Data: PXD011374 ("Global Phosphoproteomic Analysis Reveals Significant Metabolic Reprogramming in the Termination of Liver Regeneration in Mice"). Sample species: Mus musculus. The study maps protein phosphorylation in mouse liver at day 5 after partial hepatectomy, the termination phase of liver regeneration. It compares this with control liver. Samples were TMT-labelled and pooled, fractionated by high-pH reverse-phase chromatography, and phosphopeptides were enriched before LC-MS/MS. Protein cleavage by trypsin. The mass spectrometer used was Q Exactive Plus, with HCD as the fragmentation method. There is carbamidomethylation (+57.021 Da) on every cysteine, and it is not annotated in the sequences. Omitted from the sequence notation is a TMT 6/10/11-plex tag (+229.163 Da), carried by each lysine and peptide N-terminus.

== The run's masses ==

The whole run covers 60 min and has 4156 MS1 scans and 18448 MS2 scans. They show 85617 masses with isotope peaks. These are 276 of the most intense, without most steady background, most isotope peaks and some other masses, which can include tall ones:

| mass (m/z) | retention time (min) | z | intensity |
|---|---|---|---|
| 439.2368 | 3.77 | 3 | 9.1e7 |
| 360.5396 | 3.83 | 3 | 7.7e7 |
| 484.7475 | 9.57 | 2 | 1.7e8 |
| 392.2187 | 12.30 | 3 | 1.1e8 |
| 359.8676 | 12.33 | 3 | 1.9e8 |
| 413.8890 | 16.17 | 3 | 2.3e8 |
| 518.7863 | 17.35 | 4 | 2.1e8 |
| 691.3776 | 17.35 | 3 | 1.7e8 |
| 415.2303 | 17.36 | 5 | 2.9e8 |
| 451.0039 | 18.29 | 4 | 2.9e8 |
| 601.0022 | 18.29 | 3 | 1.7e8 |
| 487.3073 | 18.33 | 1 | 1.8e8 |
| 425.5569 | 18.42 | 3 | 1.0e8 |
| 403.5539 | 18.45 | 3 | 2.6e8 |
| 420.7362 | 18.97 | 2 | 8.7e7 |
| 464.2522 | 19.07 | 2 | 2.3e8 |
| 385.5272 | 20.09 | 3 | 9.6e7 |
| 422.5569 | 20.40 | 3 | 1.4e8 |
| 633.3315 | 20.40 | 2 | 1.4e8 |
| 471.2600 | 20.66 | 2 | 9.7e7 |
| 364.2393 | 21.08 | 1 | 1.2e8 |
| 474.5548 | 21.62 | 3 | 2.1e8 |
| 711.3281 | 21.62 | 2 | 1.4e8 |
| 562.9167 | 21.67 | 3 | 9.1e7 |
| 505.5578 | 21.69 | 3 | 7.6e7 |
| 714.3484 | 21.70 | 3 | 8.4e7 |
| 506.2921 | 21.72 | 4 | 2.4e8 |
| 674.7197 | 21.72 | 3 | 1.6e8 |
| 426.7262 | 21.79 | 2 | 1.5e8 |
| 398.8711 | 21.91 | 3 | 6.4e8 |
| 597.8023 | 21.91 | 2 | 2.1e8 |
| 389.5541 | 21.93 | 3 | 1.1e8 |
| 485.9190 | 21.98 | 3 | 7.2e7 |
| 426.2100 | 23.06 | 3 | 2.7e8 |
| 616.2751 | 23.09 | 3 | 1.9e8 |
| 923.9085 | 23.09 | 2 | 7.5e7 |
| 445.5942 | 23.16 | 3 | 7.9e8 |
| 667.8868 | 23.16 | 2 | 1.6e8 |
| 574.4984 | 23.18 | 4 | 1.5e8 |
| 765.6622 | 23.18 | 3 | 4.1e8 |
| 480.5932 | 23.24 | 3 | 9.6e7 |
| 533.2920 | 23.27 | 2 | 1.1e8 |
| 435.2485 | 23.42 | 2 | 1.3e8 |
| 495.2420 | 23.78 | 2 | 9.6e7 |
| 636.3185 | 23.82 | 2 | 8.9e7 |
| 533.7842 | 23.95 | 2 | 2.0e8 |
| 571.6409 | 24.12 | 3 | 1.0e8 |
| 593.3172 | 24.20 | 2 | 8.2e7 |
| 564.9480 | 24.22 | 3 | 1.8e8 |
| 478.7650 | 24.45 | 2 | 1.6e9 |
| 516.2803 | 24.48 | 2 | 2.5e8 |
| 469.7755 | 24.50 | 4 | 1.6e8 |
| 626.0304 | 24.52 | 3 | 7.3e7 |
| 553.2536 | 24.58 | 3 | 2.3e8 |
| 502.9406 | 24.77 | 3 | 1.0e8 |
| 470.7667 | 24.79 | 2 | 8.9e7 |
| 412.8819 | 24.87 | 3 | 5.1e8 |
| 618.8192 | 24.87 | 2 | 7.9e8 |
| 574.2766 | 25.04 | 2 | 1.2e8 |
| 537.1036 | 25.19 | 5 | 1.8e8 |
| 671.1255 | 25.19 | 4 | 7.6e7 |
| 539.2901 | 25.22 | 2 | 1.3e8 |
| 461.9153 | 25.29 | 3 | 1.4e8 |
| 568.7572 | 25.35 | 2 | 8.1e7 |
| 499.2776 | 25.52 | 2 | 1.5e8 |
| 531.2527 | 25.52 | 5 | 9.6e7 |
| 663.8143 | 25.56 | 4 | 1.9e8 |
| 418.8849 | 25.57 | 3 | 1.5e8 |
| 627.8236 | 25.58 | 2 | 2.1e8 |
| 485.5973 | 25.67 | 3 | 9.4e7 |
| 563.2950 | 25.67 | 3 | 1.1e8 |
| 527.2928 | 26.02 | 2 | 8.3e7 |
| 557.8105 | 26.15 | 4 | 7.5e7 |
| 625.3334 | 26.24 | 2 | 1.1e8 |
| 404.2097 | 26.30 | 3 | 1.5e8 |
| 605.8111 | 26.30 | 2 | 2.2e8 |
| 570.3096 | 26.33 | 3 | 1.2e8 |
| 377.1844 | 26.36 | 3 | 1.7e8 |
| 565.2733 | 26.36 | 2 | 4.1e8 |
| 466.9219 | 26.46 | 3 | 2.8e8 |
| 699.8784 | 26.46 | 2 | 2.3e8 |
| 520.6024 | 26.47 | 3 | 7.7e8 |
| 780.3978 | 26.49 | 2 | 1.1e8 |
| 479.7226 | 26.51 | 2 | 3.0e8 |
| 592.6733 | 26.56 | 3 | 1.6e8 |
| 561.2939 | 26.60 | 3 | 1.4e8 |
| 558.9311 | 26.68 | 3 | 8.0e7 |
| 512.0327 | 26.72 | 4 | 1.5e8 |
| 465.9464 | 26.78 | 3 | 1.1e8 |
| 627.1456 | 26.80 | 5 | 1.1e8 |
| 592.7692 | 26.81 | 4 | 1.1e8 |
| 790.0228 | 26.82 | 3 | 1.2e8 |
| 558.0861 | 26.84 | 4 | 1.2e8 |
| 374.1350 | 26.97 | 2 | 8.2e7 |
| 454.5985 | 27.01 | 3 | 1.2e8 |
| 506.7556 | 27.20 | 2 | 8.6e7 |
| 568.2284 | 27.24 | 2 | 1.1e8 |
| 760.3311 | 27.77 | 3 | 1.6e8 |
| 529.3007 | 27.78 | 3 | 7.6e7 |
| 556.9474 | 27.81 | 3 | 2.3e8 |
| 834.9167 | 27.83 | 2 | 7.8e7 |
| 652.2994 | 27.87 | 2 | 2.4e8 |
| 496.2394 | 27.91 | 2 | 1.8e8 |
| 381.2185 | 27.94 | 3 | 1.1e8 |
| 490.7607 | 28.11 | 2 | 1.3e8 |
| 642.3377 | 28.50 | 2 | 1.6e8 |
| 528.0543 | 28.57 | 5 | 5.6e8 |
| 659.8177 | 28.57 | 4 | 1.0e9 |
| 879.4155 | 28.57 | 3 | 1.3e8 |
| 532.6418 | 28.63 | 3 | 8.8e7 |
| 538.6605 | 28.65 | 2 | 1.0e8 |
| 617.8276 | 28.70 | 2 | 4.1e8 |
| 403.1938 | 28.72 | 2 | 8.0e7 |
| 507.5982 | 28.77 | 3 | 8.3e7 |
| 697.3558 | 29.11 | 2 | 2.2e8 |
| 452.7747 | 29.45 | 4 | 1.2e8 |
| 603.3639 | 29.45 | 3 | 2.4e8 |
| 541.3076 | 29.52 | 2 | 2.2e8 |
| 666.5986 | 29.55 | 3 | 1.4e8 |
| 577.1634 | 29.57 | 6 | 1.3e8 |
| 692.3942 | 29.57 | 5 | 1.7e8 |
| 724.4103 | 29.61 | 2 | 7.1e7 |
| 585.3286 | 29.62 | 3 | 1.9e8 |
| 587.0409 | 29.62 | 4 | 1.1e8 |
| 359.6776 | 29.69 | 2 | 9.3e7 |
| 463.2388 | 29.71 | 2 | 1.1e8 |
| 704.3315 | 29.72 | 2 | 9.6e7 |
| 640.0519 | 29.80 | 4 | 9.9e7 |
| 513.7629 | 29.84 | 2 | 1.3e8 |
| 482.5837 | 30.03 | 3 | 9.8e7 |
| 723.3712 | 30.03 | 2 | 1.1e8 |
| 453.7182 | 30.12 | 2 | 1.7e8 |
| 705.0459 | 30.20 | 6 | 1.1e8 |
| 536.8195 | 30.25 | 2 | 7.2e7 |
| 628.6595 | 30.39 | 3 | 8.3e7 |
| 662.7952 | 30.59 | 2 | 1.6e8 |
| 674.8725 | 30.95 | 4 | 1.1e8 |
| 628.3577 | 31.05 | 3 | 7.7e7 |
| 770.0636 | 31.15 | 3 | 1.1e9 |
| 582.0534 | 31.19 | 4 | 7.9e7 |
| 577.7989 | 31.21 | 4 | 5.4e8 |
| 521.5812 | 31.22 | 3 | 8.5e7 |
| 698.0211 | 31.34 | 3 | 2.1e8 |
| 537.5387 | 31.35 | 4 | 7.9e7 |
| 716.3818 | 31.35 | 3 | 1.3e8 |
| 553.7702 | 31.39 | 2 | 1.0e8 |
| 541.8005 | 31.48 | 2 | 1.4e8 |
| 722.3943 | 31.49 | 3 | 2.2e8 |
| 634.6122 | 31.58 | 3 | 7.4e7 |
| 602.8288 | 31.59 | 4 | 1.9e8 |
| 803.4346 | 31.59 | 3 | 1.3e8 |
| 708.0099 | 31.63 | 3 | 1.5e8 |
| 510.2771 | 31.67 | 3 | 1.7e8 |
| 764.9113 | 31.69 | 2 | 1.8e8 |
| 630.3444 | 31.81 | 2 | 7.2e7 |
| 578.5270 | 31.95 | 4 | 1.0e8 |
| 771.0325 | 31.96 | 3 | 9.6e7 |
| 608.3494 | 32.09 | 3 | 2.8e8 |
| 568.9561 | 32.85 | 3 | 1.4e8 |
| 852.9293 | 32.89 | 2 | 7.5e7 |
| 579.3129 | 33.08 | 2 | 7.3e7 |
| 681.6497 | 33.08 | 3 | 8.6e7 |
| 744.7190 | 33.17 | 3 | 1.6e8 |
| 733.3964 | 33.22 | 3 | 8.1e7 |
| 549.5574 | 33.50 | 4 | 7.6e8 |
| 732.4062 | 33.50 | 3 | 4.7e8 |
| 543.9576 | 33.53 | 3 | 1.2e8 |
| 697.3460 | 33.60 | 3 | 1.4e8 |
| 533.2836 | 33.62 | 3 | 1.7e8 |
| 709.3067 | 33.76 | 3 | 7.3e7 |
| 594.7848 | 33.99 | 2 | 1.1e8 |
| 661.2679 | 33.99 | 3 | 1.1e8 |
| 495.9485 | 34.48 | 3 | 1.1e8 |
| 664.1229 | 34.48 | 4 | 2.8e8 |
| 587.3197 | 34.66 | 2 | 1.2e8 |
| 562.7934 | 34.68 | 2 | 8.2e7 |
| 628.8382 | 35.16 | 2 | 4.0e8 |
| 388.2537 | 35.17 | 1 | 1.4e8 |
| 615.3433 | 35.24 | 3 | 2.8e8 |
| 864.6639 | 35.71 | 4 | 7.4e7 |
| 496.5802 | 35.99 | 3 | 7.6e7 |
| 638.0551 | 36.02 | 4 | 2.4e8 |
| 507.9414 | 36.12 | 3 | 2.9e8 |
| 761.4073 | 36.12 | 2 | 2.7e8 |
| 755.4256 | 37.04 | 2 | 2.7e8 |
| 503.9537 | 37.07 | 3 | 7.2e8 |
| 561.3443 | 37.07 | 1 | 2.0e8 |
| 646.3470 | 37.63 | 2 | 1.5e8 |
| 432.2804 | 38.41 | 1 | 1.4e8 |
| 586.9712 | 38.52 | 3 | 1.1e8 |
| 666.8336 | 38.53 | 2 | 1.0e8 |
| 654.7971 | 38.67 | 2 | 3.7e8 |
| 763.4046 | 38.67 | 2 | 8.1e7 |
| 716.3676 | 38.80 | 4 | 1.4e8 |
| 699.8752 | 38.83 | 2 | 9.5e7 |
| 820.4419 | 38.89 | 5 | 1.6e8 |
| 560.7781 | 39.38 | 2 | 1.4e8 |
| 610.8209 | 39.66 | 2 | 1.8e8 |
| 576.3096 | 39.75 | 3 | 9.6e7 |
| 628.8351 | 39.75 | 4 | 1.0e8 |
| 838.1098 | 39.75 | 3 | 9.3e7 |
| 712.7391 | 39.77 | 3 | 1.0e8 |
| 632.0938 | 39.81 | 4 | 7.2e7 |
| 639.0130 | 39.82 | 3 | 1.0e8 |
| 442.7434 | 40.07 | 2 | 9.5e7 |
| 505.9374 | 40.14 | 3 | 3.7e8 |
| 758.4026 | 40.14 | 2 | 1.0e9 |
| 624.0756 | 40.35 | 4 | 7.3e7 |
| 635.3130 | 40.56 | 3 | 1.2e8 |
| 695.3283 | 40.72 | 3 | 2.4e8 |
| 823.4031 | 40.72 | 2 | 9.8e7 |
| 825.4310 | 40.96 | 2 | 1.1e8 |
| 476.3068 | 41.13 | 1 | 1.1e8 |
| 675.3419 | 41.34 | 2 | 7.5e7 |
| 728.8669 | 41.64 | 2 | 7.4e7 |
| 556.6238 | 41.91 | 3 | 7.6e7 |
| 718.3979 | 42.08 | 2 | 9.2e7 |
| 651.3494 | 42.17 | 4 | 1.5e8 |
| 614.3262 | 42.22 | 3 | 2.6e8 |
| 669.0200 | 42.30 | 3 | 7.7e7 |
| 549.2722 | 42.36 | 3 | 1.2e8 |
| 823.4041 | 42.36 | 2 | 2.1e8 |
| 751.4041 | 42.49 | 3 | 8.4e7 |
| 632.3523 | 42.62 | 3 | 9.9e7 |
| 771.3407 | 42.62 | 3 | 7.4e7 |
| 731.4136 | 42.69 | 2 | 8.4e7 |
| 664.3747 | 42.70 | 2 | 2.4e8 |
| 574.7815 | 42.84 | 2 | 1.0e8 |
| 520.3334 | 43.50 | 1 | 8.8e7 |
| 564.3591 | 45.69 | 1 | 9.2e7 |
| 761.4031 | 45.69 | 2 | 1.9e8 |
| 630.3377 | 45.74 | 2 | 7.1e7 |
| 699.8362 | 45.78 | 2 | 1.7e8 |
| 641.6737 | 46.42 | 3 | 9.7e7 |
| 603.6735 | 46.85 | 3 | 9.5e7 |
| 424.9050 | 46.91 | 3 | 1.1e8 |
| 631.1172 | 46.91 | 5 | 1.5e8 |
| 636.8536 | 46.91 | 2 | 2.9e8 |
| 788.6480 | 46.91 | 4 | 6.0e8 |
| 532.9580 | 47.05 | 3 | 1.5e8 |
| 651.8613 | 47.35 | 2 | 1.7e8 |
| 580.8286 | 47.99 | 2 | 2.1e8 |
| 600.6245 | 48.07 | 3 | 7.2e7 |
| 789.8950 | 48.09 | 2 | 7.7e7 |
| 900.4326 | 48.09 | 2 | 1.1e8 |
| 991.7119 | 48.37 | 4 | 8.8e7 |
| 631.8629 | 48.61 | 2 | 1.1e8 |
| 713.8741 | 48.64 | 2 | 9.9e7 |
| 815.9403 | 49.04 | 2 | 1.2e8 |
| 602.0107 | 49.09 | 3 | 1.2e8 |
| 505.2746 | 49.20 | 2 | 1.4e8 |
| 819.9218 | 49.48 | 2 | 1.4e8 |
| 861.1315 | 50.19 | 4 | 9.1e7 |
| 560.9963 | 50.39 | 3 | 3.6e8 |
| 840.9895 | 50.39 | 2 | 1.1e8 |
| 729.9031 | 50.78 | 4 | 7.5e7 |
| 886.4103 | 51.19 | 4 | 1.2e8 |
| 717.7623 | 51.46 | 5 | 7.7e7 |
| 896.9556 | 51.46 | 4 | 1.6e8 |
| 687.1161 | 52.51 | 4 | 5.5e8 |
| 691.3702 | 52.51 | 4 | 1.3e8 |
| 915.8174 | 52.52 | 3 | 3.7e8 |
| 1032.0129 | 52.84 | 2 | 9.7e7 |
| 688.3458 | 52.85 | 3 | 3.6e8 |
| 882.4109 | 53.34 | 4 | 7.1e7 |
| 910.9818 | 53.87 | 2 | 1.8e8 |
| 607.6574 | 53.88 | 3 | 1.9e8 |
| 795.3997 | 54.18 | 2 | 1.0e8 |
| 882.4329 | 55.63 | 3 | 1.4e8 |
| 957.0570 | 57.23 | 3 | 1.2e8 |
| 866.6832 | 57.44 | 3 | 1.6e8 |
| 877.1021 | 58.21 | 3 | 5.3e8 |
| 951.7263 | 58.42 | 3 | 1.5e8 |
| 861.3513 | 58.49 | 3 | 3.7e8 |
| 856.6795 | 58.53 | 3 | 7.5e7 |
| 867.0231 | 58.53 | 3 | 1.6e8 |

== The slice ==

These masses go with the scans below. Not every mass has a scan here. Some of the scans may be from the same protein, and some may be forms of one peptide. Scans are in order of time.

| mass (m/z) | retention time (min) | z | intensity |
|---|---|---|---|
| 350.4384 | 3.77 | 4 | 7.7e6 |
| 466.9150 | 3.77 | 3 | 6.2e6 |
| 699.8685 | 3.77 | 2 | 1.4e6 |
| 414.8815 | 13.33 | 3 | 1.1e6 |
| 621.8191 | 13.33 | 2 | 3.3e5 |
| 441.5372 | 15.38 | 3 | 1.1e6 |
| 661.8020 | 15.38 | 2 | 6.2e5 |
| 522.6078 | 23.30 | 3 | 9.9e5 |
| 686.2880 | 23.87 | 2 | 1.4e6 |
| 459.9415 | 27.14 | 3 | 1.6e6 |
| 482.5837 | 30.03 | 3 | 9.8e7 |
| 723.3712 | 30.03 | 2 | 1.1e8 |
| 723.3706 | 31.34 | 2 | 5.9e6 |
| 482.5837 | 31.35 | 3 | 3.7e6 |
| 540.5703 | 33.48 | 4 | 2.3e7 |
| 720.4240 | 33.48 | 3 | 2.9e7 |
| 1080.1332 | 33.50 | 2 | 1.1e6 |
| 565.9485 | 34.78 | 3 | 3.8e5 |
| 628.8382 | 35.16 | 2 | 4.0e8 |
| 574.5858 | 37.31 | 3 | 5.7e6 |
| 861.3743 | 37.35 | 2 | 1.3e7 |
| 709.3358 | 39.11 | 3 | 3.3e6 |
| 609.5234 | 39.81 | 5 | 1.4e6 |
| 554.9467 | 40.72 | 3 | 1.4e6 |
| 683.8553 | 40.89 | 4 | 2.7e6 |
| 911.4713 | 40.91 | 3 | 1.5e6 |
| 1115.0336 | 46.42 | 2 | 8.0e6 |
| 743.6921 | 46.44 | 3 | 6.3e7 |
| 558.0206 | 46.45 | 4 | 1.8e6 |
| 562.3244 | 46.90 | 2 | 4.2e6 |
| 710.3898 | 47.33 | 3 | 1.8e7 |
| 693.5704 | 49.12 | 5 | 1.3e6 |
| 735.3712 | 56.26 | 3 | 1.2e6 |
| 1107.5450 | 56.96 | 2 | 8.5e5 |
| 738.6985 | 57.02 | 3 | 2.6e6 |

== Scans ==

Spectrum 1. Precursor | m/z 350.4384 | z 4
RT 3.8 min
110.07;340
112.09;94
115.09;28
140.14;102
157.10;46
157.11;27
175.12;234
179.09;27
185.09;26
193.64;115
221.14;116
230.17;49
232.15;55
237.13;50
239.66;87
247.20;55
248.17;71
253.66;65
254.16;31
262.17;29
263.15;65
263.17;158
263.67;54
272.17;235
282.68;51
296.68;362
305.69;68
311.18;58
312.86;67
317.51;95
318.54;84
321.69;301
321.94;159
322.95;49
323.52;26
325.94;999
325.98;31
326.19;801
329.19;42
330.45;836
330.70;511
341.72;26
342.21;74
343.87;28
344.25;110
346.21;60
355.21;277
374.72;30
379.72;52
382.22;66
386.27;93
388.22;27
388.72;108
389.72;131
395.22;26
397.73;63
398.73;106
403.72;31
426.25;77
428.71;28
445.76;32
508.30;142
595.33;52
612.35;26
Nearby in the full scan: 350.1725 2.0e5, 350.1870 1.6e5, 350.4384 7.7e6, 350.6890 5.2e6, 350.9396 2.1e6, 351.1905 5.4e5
Fragment annotation: {"Imm-H": 110.07, "Imm-R-NH3": 112.09, "int. PS-CO": 157.10, "y1-H2O": 157.11, "y1": 175.12, "int. PS": 185.09, "b1(2+)": 193.64, "whole tag": 230.17, "b2-NH3(2+)": 253.66, "y2-H2O": 254.16, "b2(2+)": 262.17, "y2": 272.17, "b3-H3PO4(2+)": 296.68, "prec-H3PO4(4+)": 325.94, "prec-H3PO4(4+) isotope": 326.19, "y6-H2O(2+)": 346.21, "y6(2+)": 355.21, "b1": 386.27, "b5-H3PO4(2+)": 388.72, "y7-H3PO4(2+)": 389.72, "b5-H2O(2+)": 428.71, "y4-NH3": 508.30, "y5-NH3": 595.33, "y5": 612.35}
Possible sequences:
1. RHS(ph)PSPRPR, probability 95%

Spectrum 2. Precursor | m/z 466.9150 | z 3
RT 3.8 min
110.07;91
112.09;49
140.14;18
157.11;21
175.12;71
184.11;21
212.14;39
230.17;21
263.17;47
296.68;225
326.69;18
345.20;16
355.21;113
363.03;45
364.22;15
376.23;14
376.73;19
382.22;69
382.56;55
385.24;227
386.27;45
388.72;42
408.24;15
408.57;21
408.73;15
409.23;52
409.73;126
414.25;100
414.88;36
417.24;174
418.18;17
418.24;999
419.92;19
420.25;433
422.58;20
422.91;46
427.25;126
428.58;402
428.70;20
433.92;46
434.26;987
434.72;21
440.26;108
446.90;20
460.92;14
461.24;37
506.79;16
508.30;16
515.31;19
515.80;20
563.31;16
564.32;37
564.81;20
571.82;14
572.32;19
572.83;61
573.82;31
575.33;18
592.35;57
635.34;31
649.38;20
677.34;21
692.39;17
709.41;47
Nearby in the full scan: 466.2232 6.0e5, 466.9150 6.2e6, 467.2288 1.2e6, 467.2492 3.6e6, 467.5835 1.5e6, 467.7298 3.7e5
The same neutral mass as scan 1, at another charge and at about the same time. The peaks in common include that scan's b1, y1 and y6(2+).
Fragment annotation: {"Imm-H": 110.07, "Imm-R-NH3": 112.09, "y1-H2O": 157.11, "y1": 175.12, "whole tag": 230.17, "y4(2+)": 263.17, "b3-H3PO4(2+)": 296.68, "b4-H3PO4(2+)": 345.20, "y6(2+)": 355.21, "b1": 386.27, "b5-H3PO4(2+)": 388.72, "b5-H2O(2+)": 428.70, "prec-H3PO4(3+)": 434.26, "prec-H2O(3+)": 460.92, "prec-NH3(3+)": 461.24, "y4-NH3": 508.30, "b3-H3PO4": 592.35, "y6-NH3": 692.39, "y6": 709.41}
Possible sequences:
1. RHS(ph)PSPRPR, probability 99%

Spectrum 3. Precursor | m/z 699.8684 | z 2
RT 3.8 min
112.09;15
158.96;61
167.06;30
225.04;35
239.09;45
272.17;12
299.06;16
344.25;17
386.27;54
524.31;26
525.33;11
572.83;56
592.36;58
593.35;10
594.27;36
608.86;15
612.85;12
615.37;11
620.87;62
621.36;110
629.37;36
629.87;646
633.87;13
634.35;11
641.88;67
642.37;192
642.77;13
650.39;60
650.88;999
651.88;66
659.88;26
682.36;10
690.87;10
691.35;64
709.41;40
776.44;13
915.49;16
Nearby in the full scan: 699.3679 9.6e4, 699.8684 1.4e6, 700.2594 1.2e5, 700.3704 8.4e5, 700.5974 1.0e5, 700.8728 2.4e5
Fragment annotation: {"Imm-R-NH3": 112.09, "y2": 272.17, "b1": 386.27, "y4": 525.33, "b3-H3PO4": 592.36, "prec-H3PO4(2+)": 650.88, "prec-H2O(2+)": 690.87, "prec-NH3(2+)": 691.35, "y6": 709.41, "b5-H3PO4": 776.44, "y8-H3PO4": 915.49}
Possible sequences:
1. RHS(ph)PSPRPR, probability 95%

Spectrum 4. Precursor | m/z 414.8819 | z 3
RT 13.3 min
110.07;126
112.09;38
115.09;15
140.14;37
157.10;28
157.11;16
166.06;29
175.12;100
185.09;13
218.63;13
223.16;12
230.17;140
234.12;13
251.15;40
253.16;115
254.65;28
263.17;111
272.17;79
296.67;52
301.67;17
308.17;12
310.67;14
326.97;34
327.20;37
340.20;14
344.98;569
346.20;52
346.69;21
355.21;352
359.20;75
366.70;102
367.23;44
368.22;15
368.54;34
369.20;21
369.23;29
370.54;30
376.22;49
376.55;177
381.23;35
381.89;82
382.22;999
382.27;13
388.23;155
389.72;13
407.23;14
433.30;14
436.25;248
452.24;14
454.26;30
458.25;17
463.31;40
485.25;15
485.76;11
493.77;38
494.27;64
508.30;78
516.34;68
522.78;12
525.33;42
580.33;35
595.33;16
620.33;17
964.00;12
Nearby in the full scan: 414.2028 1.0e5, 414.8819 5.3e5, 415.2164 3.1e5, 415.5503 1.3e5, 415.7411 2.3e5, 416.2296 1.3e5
Against scan 2, the neutral mass is about 156.10 Da lighter. The peaks in common include that scan's y1, y4(2+) and y6(2+).
Fragment annotation: {"Imm-H": 110.07, "Imm-R-NH3": 112.09, "int. PS-CO": 157.10, "y1-H2O": 157.11, "y1": 175.12, "int. PS": 185.09, "b2-H3PO4(2+)": 218.63, "whole tag": 230.17, "y4-NH3(2+)": 254.65, "y4(2+)": 263.17, "y2": 272.17, "b4-H3PO4(2+)": 310.67, "y6-H2O(2+)": 346.20, "y6-NH3(2+)": 346.69, "y6(2+)": 355.21, "b5-H3PO4(2+)": 359.20, "b1": 367.23, "prec-H3PO4(3+)": 382.22, "y7-H3PO4(2+)": 389.72, "b2-H3PO4": 436.25, "y4-NH3": 508.30, "y4": 525.33, "y5-NH3": 595.33, "b4-H3PO4": 620.33}
Possible sequences:
1. HS(ph)PSPRPR, probability 95%
2. HSPS(ph)PRPR, probability 5%

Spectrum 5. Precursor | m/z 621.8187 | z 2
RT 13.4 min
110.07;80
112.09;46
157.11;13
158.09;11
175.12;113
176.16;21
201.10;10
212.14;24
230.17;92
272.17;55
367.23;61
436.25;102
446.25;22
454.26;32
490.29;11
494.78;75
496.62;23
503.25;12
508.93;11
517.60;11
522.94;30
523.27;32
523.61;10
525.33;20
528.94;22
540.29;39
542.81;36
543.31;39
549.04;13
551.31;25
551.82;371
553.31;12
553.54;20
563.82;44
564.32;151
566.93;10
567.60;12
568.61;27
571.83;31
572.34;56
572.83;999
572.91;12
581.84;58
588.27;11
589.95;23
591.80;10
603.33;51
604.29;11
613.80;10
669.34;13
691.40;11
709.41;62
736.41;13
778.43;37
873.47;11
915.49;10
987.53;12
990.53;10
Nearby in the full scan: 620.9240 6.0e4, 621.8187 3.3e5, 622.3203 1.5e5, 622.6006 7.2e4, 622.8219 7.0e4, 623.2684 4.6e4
The same neutral mass as scan 4, at another charge and at about the same time. A modification may sit on another residue here, which would move the fragments between the two sites. The peaks in common include that scan's b1, y1, y2 and y4.
Fragment annotation: {"Imm-H": 110.07, "Imm-R-NH3": 112.09, "y1-H2O": 157.11, "y1-NH3": 158.09, "y1": 175.12, "whole tag": 230.17, "y2": 272.17, "b1": 367.23, "b2-H2O": 436.25, "b2": 454.26, "y4": 525.33, "b3": 551.31, "prec-H3PO4(2+)": 572.83, "y6-H3PO4": 691.40, "y7-H3PO4": 778.43}
Possible sequences:
1. HSPS(ph)PRPR, probability 90%
2. HS(ph)PSPRPR, probability 10%

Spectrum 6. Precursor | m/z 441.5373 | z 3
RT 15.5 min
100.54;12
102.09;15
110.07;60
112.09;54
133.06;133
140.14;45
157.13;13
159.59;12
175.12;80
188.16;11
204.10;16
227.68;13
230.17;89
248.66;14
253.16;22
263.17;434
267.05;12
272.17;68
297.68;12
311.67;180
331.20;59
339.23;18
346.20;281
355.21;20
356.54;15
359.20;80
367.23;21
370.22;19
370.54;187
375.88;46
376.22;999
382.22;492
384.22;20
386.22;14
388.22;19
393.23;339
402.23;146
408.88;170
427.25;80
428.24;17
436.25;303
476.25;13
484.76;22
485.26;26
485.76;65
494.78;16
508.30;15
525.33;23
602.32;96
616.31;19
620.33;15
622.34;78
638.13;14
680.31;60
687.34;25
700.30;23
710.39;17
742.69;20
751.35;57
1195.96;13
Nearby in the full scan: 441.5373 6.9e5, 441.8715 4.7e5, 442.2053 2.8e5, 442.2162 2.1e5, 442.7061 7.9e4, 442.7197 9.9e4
Compared with scan 4, the neutral mass is about 79.97 Da heavier. The peaks in common include that scan's b1, y1, y2, y4 and y4(2+).
Fragment annotation: {"Imm-H": 110.07, "Imm-R-NH3": 112.09, "y1": 175.12, "whole tag": 230.17, "y4(2+)": 263.17, "y2": 272.17, "y5-H3PO4(2+)": 297.68, "a1": 339.23, "y6-H3PO4(2+)": 346.20, "b1": 367.23, "prec-H3PO4(3+)": 408.88, "b2-H3PO4": 436.25, "y4-NH3": 508.30, "y4": 525.33, "b4-H3PO4": 700.30}
Possible sequences:
1. HS(ph)PS(ph)PRPR, probability 99%

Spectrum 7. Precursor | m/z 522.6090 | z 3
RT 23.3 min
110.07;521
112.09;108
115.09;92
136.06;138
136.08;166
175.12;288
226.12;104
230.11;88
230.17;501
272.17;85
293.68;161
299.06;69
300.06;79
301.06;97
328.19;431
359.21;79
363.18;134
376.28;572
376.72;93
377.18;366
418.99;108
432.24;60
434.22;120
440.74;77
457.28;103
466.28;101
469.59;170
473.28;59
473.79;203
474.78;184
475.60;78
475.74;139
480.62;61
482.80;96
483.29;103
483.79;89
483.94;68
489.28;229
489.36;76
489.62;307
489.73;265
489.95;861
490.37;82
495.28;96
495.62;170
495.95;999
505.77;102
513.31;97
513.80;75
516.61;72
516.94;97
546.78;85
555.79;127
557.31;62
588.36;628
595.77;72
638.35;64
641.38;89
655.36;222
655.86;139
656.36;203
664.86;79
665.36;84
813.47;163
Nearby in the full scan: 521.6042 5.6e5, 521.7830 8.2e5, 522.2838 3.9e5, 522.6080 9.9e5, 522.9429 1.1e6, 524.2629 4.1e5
Fragment annotation: no assignments
Possible sequences: not identified

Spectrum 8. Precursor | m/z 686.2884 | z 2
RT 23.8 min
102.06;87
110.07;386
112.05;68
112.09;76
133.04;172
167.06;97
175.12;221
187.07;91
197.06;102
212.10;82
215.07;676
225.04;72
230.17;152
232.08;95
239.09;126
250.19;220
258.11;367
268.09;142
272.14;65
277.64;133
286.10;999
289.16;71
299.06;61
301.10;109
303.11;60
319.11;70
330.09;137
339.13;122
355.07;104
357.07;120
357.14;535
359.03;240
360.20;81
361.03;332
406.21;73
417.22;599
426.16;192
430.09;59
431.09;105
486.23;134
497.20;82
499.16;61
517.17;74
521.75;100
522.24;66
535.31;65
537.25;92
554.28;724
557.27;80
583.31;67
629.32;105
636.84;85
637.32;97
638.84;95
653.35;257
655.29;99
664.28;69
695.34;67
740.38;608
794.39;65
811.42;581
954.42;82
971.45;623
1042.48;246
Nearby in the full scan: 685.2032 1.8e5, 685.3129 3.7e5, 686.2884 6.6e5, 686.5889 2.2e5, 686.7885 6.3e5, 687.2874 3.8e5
Fragment annotation: no assignments
Possible sequences: none found

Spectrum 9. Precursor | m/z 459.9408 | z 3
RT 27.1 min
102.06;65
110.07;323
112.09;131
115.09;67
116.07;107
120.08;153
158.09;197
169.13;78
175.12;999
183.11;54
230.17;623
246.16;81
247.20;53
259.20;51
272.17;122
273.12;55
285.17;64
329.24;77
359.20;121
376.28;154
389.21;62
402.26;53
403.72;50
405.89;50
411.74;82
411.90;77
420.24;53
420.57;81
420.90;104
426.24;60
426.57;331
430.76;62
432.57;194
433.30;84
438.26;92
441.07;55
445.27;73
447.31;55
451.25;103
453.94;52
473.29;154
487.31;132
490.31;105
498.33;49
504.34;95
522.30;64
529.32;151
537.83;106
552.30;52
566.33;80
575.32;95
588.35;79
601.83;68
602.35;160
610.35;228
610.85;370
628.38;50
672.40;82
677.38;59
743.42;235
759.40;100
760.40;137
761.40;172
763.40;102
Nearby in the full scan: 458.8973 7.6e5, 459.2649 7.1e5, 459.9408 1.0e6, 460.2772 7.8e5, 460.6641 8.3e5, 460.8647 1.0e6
Fragment annotation: {"Imm-E": 102.06, "Imm-R-NH3": 112.09, "y1-NH3": 158.09, "y1": 175.12, "whole tag": 230.17, "b3(2+)": 402.26, "b4(2+)": 430.76, "prec-H2O(3+)": 453.94, "b5(2+)": 487.31, "y7-H2O(2+)": 522.30, "b6-NH3(2+)": 529.32, "b6(2+)": 537.83, "y5": 575.32, "b7(2+)": 602.35}
Possible sequences:
1. SKEGLTER, probability 50%

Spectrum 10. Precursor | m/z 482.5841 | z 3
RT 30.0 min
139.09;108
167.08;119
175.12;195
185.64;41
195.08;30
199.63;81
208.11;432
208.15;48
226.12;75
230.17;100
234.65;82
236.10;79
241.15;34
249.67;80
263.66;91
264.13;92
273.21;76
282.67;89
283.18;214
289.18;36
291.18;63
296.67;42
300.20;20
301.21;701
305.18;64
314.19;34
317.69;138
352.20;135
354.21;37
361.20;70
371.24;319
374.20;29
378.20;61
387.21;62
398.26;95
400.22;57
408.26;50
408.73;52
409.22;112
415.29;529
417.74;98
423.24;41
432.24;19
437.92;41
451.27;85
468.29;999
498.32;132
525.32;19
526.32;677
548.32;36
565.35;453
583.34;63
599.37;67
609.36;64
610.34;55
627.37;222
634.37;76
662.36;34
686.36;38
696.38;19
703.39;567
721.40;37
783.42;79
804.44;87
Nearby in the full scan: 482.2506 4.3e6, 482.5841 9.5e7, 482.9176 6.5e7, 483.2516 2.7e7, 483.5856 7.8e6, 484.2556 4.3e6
Fragment annotation: {"y1": 175.12, "int. PQ": 226.12, "whole tag": 230.17, "y4(2+)": 234.65, "a1": 273.21, "y5(2+)": 283.18, "b1": 301.21, "y6-H3PO4(2+)": 317.69, "y3-NH3": 354.21, "y7-H3PO4(2+)": 361.20, "y3": 371.24, "b2": 398.26, "y4-NH3": 451.27, "y4": 468.29, "a3": 498.32, "b3": 526.32, "y5-NH3": 548.32, "y5": 565.35, "a4": 599.37, "b4-H2O": 609.36, "b4-NH3": 610.34, "b4": 627.37, "y6-H3PO4": 634.37, "b5-H2O": 696.38, "y7-H3PO4": 721.40, "b6-H3PO4": 783.42}
Possible sequences:
1. APQTSS(ph)PPPVR, probability 98%

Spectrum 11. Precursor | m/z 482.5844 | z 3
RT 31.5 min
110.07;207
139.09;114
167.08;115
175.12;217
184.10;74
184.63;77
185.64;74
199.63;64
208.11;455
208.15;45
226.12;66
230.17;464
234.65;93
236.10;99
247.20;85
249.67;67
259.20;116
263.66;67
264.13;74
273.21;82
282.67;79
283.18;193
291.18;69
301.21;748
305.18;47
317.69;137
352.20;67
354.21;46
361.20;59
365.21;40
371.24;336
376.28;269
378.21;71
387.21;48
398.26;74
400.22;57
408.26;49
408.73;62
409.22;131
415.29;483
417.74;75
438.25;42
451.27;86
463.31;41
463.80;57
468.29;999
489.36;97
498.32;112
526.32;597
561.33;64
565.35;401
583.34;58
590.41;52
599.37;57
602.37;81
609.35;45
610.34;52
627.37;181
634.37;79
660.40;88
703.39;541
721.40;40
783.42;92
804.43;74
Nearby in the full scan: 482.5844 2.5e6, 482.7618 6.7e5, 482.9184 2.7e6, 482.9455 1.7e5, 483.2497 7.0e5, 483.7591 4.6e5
Same precursor as scan 10. The peaks in common include that scan's b3, b4, y1, y3, y4, y4(2+), y5 and y5(2+).
Fragment annotation: {"y1": 175.12, "int. PQ": 226.12, "whole tag": 230.17, "y4(2+)": 234.65, "a1": 273.21, "y5(2+)": 283.18, "b1": 301.21, "y6-H3PO4(2+)": 317.69, "y3-NH3": 354.21, "y7-H3PO4(2+)": 361.20, "y3": 371.24, "b2": 398.26, "y4-NH3": 451.27, "y4": 468.29, "a3": 498.32, "b3": 526.32, "y5": 565.35, "a4": 599.37, "b4-H2O": 609.35, "b4-NH3": 610.34, "b4": 627.37, "y6-H3PO4": 634.37, "y7-H3PO4": 721.40, "b6-H3PO4": 783.42}
Possible sequences:
1. APQTSS(ph)PPPVR, probability 98%

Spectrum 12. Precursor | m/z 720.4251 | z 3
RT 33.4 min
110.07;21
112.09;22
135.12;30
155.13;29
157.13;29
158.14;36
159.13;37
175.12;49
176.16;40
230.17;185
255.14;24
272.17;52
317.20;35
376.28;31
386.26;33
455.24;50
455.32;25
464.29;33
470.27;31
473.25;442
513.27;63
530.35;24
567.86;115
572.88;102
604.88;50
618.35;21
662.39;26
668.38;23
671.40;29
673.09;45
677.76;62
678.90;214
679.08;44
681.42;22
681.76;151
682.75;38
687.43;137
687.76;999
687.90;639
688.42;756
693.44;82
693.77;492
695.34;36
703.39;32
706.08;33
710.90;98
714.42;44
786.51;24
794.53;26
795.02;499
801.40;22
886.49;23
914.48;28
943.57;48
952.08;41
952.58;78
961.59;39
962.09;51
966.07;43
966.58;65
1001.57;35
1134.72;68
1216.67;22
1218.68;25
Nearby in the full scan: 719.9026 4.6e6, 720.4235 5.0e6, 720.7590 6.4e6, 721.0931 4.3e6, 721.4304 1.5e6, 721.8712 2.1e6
Fragment annotation: {"Imm-R-NH3": 112.09, "y1": 175.12, "whole tag": 230.17, "y2-NH3": 255.14, "y2": 272.17, "b1": 317.20, "b5-H3PO4(2+)": 464.29, "y4": 470.27, "b3-H3PO4": 473.25, "b5(2+)": 513.27, "y10(3+)": 530.35, "y8(2+)": 567.86, "y6-H2O": 662.39, "prec-H3PO4(3+)": 687.76, "prec-H2O(3+)": 714.42, "y10(2+)": 795.02, "y8": 1134.72}
Possible sequences:
1. SSS(ph)PKPKPLPTPR, probability 90%
2. SS(ph)SPKPKPLPTPR, probability 5%

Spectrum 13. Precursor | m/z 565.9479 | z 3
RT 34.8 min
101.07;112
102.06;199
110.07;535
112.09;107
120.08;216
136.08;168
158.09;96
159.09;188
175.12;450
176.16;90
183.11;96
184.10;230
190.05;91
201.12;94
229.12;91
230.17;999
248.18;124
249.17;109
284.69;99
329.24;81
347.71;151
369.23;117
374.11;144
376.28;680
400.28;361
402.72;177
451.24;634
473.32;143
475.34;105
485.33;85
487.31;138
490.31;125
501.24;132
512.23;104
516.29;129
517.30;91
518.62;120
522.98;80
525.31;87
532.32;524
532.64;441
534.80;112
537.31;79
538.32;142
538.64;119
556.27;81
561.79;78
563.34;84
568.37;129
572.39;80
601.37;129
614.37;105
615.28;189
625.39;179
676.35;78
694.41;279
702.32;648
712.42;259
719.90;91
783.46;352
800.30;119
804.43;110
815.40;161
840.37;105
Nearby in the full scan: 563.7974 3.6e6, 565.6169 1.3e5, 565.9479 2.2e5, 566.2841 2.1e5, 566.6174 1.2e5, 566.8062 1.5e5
Fragment annotation: {"Imm-E": 102.06, "Imm-R-NH3": 112.09, "y1-NH3": 158.09, "y1": 175.12, "whole tag": 230.17, "b1": 329.24, "b2": 400.28, "y5-H3PO4": 501.24, "b4": 568.37, "y6-H3PO4": 615.28, "b5": 625.39, "b6-H2O": 694.41, "y7-H3PO4": 702.32, "b6": 712.42, "b7": 783.46, "y7": 800.30, "y8-H3PO4": 815.40}
Possible sequences:
1. VAPAGSAISNAS(ph)GER, probability 99%

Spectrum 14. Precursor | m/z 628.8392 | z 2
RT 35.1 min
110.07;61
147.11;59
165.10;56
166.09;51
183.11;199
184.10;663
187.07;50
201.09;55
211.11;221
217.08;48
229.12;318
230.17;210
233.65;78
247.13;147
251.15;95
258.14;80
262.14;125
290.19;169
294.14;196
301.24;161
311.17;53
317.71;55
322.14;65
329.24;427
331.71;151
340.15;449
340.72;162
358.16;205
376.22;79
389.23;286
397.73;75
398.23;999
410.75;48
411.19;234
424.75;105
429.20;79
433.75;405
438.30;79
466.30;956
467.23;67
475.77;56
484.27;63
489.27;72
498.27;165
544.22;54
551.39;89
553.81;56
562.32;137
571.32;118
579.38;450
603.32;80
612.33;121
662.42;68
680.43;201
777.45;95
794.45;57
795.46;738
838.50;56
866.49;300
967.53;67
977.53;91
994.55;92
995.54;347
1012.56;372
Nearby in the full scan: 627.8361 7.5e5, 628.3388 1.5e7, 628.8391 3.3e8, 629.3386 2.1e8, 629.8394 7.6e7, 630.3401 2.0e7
Fragment annotation: no assignments
Possible sequences: none found

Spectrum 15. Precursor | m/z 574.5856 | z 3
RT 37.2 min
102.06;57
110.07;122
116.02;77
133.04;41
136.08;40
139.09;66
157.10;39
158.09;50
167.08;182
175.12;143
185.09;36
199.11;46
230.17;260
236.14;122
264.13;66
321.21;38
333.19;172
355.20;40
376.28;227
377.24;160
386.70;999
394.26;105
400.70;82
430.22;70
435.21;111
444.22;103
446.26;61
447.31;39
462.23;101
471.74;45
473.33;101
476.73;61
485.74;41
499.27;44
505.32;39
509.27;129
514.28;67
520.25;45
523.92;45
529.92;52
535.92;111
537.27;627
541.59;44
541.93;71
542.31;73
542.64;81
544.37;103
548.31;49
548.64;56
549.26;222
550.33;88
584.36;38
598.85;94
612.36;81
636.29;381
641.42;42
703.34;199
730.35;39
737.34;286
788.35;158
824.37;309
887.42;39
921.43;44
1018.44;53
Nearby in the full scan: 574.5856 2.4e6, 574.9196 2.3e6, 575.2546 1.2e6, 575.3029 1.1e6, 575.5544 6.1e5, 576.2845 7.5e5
Fragment annotation: {"Imm-E": 102.06, "Imm-C(cam)": 133.04, "y1-NH3": 158.09, "y1": 175.12, "whole tag": 230.17, "y3": 333.19, "b1": 377.24, "y4-H2O": 444.22, "y4": 462.23, "a2": 509.27, "b2": 537.27, "prec-H3PO4(3+)": 541.93, "y5": 549.26, "y6": 636.29, "b4-H3PO4": 703.34, "y7": 737.34, "y8": 824.37, "b6-H3PO4": 887.42, "y9": 921.43}
Possible sequences:
1. FCPS(ph)PSTSSEGTR, probability 99%

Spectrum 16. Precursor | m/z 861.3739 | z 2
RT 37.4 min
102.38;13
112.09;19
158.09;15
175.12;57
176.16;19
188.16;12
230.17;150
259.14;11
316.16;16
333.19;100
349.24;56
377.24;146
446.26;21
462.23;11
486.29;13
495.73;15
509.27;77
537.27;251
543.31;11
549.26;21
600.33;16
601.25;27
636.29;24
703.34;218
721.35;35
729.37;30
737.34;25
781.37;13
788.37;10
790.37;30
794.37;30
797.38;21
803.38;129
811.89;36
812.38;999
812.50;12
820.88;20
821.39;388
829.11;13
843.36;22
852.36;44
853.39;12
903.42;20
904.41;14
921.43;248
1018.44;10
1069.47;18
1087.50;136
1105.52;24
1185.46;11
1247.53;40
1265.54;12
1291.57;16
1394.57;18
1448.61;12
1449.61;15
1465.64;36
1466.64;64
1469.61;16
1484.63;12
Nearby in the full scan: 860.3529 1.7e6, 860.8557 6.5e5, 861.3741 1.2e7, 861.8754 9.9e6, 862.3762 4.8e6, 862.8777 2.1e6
Same neutral mass as scan 15, at another charge and at about the same time. Recurring here: that scan's b2, y1, y3, y4, y5, y6, y7 and y9.
Fragment annotation: {"Imm-R-NH3": 112.09, "y1-NH3": 158.09, "y1": 175.12, "whole tag": 230.17, "y2-NH3": 259.14, "y3-NH3": 316.16, "y3": 333.19, "a1": 349.24, "b1": 377.24, "y4": 462.23, "y10-H3PO4(2+)": 495.73, "a2": 509.27, "b2": 537.27, "y5": 549.26, "y6": 636.29, "b4-H3PO4": 703.34, "y7": 737.34, "prec-H3PO4(2+)": 812.38, "prec-H2O(2+)": 852.36, "y9-H2O": 903.42, "y9": 921.43, "y11-H3PO4": 1087.50, "y12-H3PO4": 1247.53, "b10-H3PO4": 1291.57}
Possible sequences:
1. FCPS(ph)PSTSSEGTR, probability 95%

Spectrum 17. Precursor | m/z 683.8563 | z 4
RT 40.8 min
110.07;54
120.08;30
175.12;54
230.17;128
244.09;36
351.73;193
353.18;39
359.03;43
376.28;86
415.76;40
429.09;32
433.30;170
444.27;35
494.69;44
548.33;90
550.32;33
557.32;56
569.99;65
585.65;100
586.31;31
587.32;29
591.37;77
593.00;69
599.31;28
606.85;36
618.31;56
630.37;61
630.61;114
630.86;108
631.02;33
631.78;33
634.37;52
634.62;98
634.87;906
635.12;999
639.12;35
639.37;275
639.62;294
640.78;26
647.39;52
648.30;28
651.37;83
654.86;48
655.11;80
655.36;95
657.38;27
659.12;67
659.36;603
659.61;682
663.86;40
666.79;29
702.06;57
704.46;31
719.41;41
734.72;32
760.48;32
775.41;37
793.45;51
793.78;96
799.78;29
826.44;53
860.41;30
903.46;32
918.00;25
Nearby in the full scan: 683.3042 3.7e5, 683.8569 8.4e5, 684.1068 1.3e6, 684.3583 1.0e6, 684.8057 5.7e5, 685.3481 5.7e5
Fragment annotation: {"whole tag": 230.17, "b2(2+)": 351.73, "y1": 376.28, "b3(2+)": 415.76, "y2": 433.30, "b4(2+)": 444.27, "y3": 548.33, "y8-H3PO4(2+)": 550.32, "b6(2+)": 557.32, "y8(2+)": 599.31, "b7(2+)": 606.85, "y4-NH3": 630.37, "y4": 647.39, "prec-H3PO4(4+)": 659.36, "prec-H3PO4(4+) isotope": 659.61, "b10-H3PO4(2+)": 719.41, "y5": 760.48, "b12(2+)": 903.46}
Possible sequences:
1. KDQGPEVGVS(ph)NRS(ph)LVDGK, probability 99%

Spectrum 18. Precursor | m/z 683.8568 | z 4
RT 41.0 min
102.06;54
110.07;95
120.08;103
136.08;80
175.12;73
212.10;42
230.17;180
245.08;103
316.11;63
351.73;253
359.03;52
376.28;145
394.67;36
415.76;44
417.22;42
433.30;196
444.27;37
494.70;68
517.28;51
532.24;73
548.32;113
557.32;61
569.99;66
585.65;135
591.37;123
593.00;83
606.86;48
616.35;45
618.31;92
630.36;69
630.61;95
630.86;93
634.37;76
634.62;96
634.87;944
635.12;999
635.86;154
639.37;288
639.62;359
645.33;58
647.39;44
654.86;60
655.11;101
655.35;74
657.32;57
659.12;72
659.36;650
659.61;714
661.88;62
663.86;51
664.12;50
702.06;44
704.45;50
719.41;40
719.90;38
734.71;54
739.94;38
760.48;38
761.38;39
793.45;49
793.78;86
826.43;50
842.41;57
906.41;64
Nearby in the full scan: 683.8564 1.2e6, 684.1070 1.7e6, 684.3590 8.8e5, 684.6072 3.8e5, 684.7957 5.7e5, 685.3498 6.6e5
Same precursor as scan 17 and at about the same time. Recurring here: scan 17's b4(2+), b6(2+), b7(2+), y1, y2, y3, y4 and y5.
Fragment annotation: {"Imm-E": 102.06, "whole tag": 230.17, "b2(2+)": 351.73, "y1": 376.28, "b3(2+)": 415.76, "y2": 433.30, "b4(2+)": 444.27, "y3": 548.32, "b6(2+)": 557.32, "b7(2+)": 606.86, "y4-NH3": 630.36, "y4": 647.39, "prec-H3PO4(4+)": 659.36, "prec-H3PO4(4+) isotope": 659.61, "b10-H3PO4(2+)": 719.41, "y5": 760.48}
Possible sequences:
1. KDQGPEVGVS(ph)NRS(ph)LVDGK, probability 99%

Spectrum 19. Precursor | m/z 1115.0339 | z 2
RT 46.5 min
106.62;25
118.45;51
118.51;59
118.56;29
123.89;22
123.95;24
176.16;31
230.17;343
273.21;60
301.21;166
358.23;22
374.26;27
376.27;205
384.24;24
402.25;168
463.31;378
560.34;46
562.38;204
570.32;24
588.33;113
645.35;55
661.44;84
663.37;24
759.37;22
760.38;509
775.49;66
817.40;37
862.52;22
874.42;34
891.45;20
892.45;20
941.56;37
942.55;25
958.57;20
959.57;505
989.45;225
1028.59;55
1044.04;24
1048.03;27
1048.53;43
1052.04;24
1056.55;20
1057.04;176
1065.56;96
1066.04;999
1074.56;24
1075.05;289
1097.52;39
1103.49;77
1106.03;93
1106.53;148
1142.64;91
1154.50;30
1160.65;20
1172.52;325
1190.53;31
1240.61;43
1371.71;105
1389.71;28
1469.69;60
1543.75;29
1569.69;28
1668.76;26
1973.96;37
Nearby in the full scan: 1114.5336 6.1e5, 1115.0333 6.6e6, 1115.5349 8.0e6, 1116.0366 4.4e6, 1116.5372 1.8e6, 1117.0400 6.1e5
Fragment annotation: {"whole tag": 230.17, "a1": 273.21, "b1": 301.21, "a2": 374.26, "y1": 376.27, "b2-H2O": 384.24, "b2": 402.25, "y2": 463.31, "a3": 560.34, "y3": 562.38, "b3-H2O": 570.32, "b3": 588.33, "b4": 645.35, "y4": 661.44, "b5": 760.38, "y5": 775.49, "b6": 817.40, "y6": 862.52, "b7": 874.42, "y7-H2O": 941.56, "y7-NH3": 942.55, "y7": 959.57, "b8": 989.45, "y8-H3PO4": 1028.59, "prec-H3PO4(2+)": 1066.04, "b9": 1103.49, "prec-H2O(2+)": 1106.03, "prec-NH3(2+)": 1106.53, "y9-H3PO4": 1142.64, "b10-H3PO4": 1172.52, "y9": 1240.61, "y12-H3PO4": 1371.71, "y12": 1469.69, "y14-H3PO4": 1543.75}
Possible sequences:
1. ATWGDGGDNS(ph)PSNVVSK, probability 99%

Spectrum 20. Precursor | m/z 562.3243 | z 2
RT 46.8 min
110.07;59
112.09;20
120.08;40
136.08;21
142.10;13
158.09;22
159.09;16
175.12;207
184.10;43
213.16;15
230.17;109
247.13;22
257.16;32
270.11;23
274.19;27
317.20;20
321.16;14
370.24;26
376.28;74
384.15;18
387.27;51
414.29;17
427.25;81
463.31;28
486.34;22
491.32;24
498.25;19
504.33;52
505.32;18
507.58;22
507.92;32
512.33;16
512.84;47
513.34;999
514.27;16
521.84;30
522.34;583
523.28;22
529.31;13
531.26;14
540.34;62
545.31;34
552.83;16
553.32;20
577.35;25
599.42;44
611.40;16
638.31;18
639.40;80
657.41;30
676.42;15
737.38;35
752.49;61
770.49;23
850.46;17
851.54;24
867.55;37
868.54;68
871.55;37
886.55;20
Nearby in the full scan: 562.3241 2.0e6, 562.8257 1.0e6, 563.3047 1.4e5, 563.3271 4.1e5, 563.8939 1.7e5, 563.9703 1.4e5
Fragment annotation: {"Imm-R-NH3": 112.09, "y1-NH3": 158.09, "y1": 175.12, "int. LV": 213.16, "whole tag": 230.17, "y2-NH3": 257.16, "y2": 274.19, "y3-NH3": 370.24, "y3": 387.27, "b3-H3PO4": 427.25, "y4": 486.34, "prec-H3PO4(2+)": 513.34, "b4-H3PO4": 540.34, "prec-H2O(2+)": 553.32, "y5": 599.42, "b4": 638.31, "b5-H3PO4": 639.40, "b5": 737.38, "b6-H3PO4": 752.49, "b6": 850.46}
Possible sequences:
1. GGT(ph)LVLVR, probability 99%

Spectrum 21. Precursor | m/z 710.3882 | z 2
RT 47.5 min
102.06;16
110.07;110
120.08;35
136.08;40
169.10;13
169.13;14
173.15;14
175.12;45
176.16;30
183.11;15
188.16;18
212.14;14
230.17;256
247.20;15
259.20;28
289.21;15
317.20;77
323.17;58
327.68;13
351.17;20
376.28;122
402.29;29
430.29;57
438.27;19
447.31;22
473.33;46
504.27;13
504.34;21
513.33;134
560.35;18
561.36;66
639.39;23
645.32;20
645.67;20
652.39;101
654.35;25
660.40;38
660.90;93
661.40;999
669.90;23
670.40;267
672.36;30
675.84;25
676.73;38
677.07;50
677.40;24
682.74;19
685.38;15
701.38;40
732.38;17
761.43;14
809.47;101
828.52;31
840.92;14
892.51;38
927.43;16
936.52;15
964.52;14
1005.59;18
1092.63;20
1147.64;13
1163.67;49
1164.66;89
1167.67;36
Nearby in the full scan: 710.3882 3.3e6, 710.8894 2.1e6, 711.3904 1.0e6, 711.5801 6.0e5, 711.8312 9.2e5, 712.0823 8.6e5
Fragment annotation: {"Imm-F": 120.08, "whole tag": 230.17, "a1": 289.21, "b1": 317.20, "y1": 376.28, "a2": 402.29, "b2": 430.29, "y2": 447.31, "y3": 504.34, "b3-H3PO4": 513.33, "y4": 561.36, "b4-H3PO4": 660.40, "prec-H3PO4(2+)": 661.40, "prec-H2O(2+)": 701.38, "y6": 809.47, "y7-H3PO4": 892.51, "y8-H3PO4": 1005.59}
Possible sequences:
1. SLT(ph)FTGGAK, probability 99%

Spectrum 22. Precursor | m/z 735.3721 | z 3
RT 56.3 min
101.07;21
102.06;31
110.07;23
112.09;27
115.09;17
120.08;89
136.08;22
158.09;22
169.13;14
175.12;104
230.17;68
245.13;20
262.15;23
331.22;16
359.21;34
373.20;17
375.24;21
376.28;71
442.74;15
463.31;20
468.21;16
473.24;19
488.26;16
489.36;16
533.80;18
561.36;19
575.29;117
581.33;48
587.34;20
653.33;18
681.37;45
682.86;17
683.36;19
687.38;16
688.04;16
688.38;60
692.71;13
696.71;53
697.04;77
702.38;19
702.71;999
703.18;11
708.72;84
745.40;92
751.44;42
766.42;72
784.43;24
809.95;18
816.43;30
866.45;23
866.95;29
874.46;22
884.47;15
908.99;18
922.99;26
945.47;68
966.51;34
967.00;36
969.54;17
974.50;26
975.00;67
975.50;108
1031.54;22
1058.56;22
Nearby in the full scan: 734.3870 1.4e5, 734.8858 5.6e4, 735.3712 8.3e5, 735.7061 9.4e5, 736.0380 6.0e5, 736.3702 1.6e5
Fragment annotation: {"Imm-Q": 101.07, "Imm-E": 102.06, "Imm-R-NH3": 112.09, "Imm-F": 120.08, "y1-NH3": 158.09, "y1": 175.12, "whole tag": 230.17, "y2-NH3": 245.13, "y2": 262.15, "a1": 331.22, "b1": 359.21, "y7-H3PO4(2+)": 373.20, "y3": 375.24, "b3": 575.29, "y10-H3PO4(2+)": 581.33, "b9(2+)": 681.37, "b4": 688.38, "prec-H3PO4(3+)": 702.71, "y7-H3PO4": 745.40, "y13-H3PO4(2+)": 766.42, "b5": 816.43, "b13-H3PO4(2+)": 866.45, "b13-H3PO4(2+) isotope": 866.95, "y15-H3PO4(2+)": 874.46, "b14-H3PO4(2+)": 922.99, "b6": 945.47, "b15-H3PO4(2+)": 966.51, "b7": 1058.56}
Possible sequences:
1. ETDLQELFRPFGS(ph)ISR, probability 99%

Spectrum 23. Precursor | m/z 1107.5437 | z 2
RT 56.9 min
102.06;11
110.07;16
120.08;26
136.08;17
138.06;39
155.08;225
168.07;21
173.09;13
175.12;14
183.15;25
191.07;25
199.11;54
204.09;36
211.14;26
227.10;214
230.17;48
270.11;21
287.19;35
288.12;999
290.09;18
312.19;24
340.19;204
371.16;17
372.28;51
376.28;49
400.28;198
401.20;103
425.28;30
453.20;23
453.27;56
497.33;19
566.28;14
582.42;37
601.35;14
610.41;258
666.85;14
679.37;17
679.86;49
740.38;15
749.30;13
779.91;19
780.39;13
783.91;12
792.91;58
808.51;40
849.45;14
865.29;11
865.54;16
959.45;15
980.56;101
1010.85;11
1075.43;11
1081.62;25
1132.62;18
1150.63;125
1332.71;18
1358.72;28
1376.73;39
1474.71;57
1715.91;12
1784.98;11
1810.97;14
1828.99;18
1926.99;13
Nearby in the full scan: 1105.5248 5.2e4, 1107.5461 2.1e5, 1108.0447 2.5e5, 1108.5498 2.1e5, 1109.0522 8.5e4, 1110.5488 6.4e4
Fragment annotation: {"Imm-E": 102.06, "int. PG": 155.08, "int. IP-CO": 183.15, "y2": 191.07, "int. PT": 199.11, "int. IP": 211.14, "int. PE": 227.10, "whole tag": 230.17, "y3-H2O": 270.11, "b1": 287.19, "y3": 288.12, "int. LPT": 312.19, "int. PEL": 340.19, "int. PTGD": 371.16, "a2": 372.28, "b2": 400.28, "y4": 401.20, "int. PEPE": 453.20, "int. PELL": 453.27, "b3": 497.33, "int. PEPEL": 566.28, "a4": 582.42, "b4": 610.41, "int. PEPELL": 679.37, "y7": 740.38, "b6": 808.51, "b7": 865.54, "b8": 980.56, "b9": 1081.62, "b10-H3PO4": 1150.63, "b12-H3PO4": 1376.73, "b12": 1474.71, "b15-H3PO4": 1715.91, "b16-H3PO4": 1828.99, "b16": 1926.99}
Possible sequences:
1. GIPLPTGDTS(ph)PEPELLPGD, probability 99%

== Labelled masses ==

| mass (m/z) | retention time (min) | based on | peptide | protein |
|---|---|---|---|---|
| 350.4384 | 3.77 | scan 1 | RHS(ph)PSPRPR | Srrm1 |
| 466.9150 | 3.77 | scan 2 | RHS(ph)PSPRPR | Srrm1 |
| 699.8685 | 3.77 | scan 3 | RHS(ph)PSPRPR | Srrm1 |
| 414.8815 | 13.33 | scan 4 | HS(ph)PSPRPR (site uncertain) | Srrm1 |
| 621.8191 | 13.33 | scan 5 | HSPS(ph)PRPR (site uncertain) | Srrm1 |
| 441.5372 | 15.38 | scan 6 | HS(ph)PS(ph)PRPR | Srrm1 |
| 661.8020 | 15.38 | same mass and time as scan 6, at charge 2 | HS(ph)PS(ph)PRPR | Srrm1 |
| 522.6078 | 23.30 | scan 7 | unassigned | - |
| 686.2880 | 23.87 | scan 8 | unassigned | - |
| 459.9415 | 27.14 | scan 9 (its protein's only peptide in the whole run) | SKEGLTER (uncertain) | Kars1, if the peptide is right (rests on one peptide) |
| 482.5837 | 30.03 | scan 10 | APQTSS(ph)PPPVR | Srrm1 |
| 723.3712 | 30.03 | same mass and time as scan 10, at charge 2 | APQTSS(ph)PPPVR | Srrm1 |
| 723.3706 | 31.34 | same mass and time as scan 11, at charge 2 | APQTSS(ph)PPPVR | Srrm1 |
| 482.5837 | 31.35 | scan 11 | APQTSS(ph)PPPVR | Srrm1 |
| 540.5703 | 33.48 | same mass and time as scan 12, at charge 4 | SSS(ph)PKPKPLPTPR (site uncertain) | Mycbp2 |
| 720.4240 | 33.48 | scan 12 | SSS(ph)PKPKPLPTPR (site uncertain) | Mycbp2 |
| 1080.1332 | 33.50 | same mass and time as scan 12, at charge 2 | SSS(ph)PKPKPLPTPR (site uncertain) | Mycbp2 |
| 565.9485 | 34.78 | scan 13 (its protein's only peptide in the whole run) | VAPAGSAISNAS(ph)GER | Mib1 (rests on one peptide) |
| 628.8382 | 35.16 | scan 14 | unassigned | - |
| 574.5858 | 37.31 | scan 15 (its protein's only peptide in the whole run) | FCPS(ph)PSTSSEGTR | Dck (rests on one peptide) |
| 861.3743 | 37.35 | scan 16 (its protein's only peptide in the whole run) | FCPS(ph)PSTSSEGTR | Dck (rests on one peptide) |
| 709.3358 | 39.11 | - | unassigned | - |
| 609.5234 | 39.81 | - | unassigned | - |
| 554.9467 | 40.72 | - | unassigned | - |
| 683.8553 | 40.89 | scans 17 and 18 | KDQGPEVGVS(ph)NRS(ph)LVDGK | Slc26a1 |
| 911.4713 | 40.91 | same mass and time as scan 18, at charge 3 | KDQGPEVGVS(ph)NRS(ph)LVDGK | Slc26a1 |
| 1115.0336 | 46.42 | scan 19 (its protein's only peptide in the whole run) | ATWGDGGDNS(ph)PSNVVSK | Snap23 (rests on one peptide) |
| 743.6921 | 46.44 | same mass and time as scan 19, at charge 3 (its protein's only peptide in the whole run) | ATWGDGGDNS(ph)PSNVVSK | Snap23 (rests on one peptide) |
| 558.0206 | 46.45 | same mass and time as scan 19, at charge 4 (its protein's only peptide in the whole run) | ATWGDGGDNS(ph)PSNVVSK | Snap23 (rests on one peptide) |
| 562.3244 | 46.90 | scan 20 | GGT(ph)LVLVR | Slc26a1 |
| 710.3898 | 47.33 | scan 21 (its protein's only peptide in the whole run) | SLT(ph)FTGGAK | Rassf8 (rests on one peptide) |
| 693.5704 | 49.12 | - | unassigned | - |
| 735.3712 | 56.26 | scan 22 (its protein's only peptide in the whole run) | ETDLQELFRPFGS(ph)ISR | Eif3g (rests on one peptide) |
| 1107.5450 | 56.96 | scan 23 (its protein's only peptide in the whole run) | GIPLPTGDTS(ph)PEPELLPGD | Eif3g (rests on one peptide) |
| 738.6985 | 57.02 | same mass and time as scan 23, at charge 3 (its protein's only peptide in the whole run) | GIPLPTGDTS(ph)PEPELLPGD | Eif3g (rests on one peptide) |

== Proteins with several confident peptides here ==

- Scans 1, 2, 3, 4, 5, 6, 10 and 11: 3 peptides of Serine/arginine repetitive matrix protein 1 (Srrm1, Q52KI8). These scans cover residues 700-719 of its 946 residues.
- Scans 17, 18 and 20: 2 peptides of Sulfate anion transporter 1 (Slc26a1, P58735). These scans cover residues 11-18 and 578-595 of its 704 residues.
- Scans 22 and 23: 2 peptides of Eukaryotic translation initiation factor 3 subunit G (Eif3g, Q9Z1D1). These scans cover residues 33-51 and 252-267 of its 320 residues.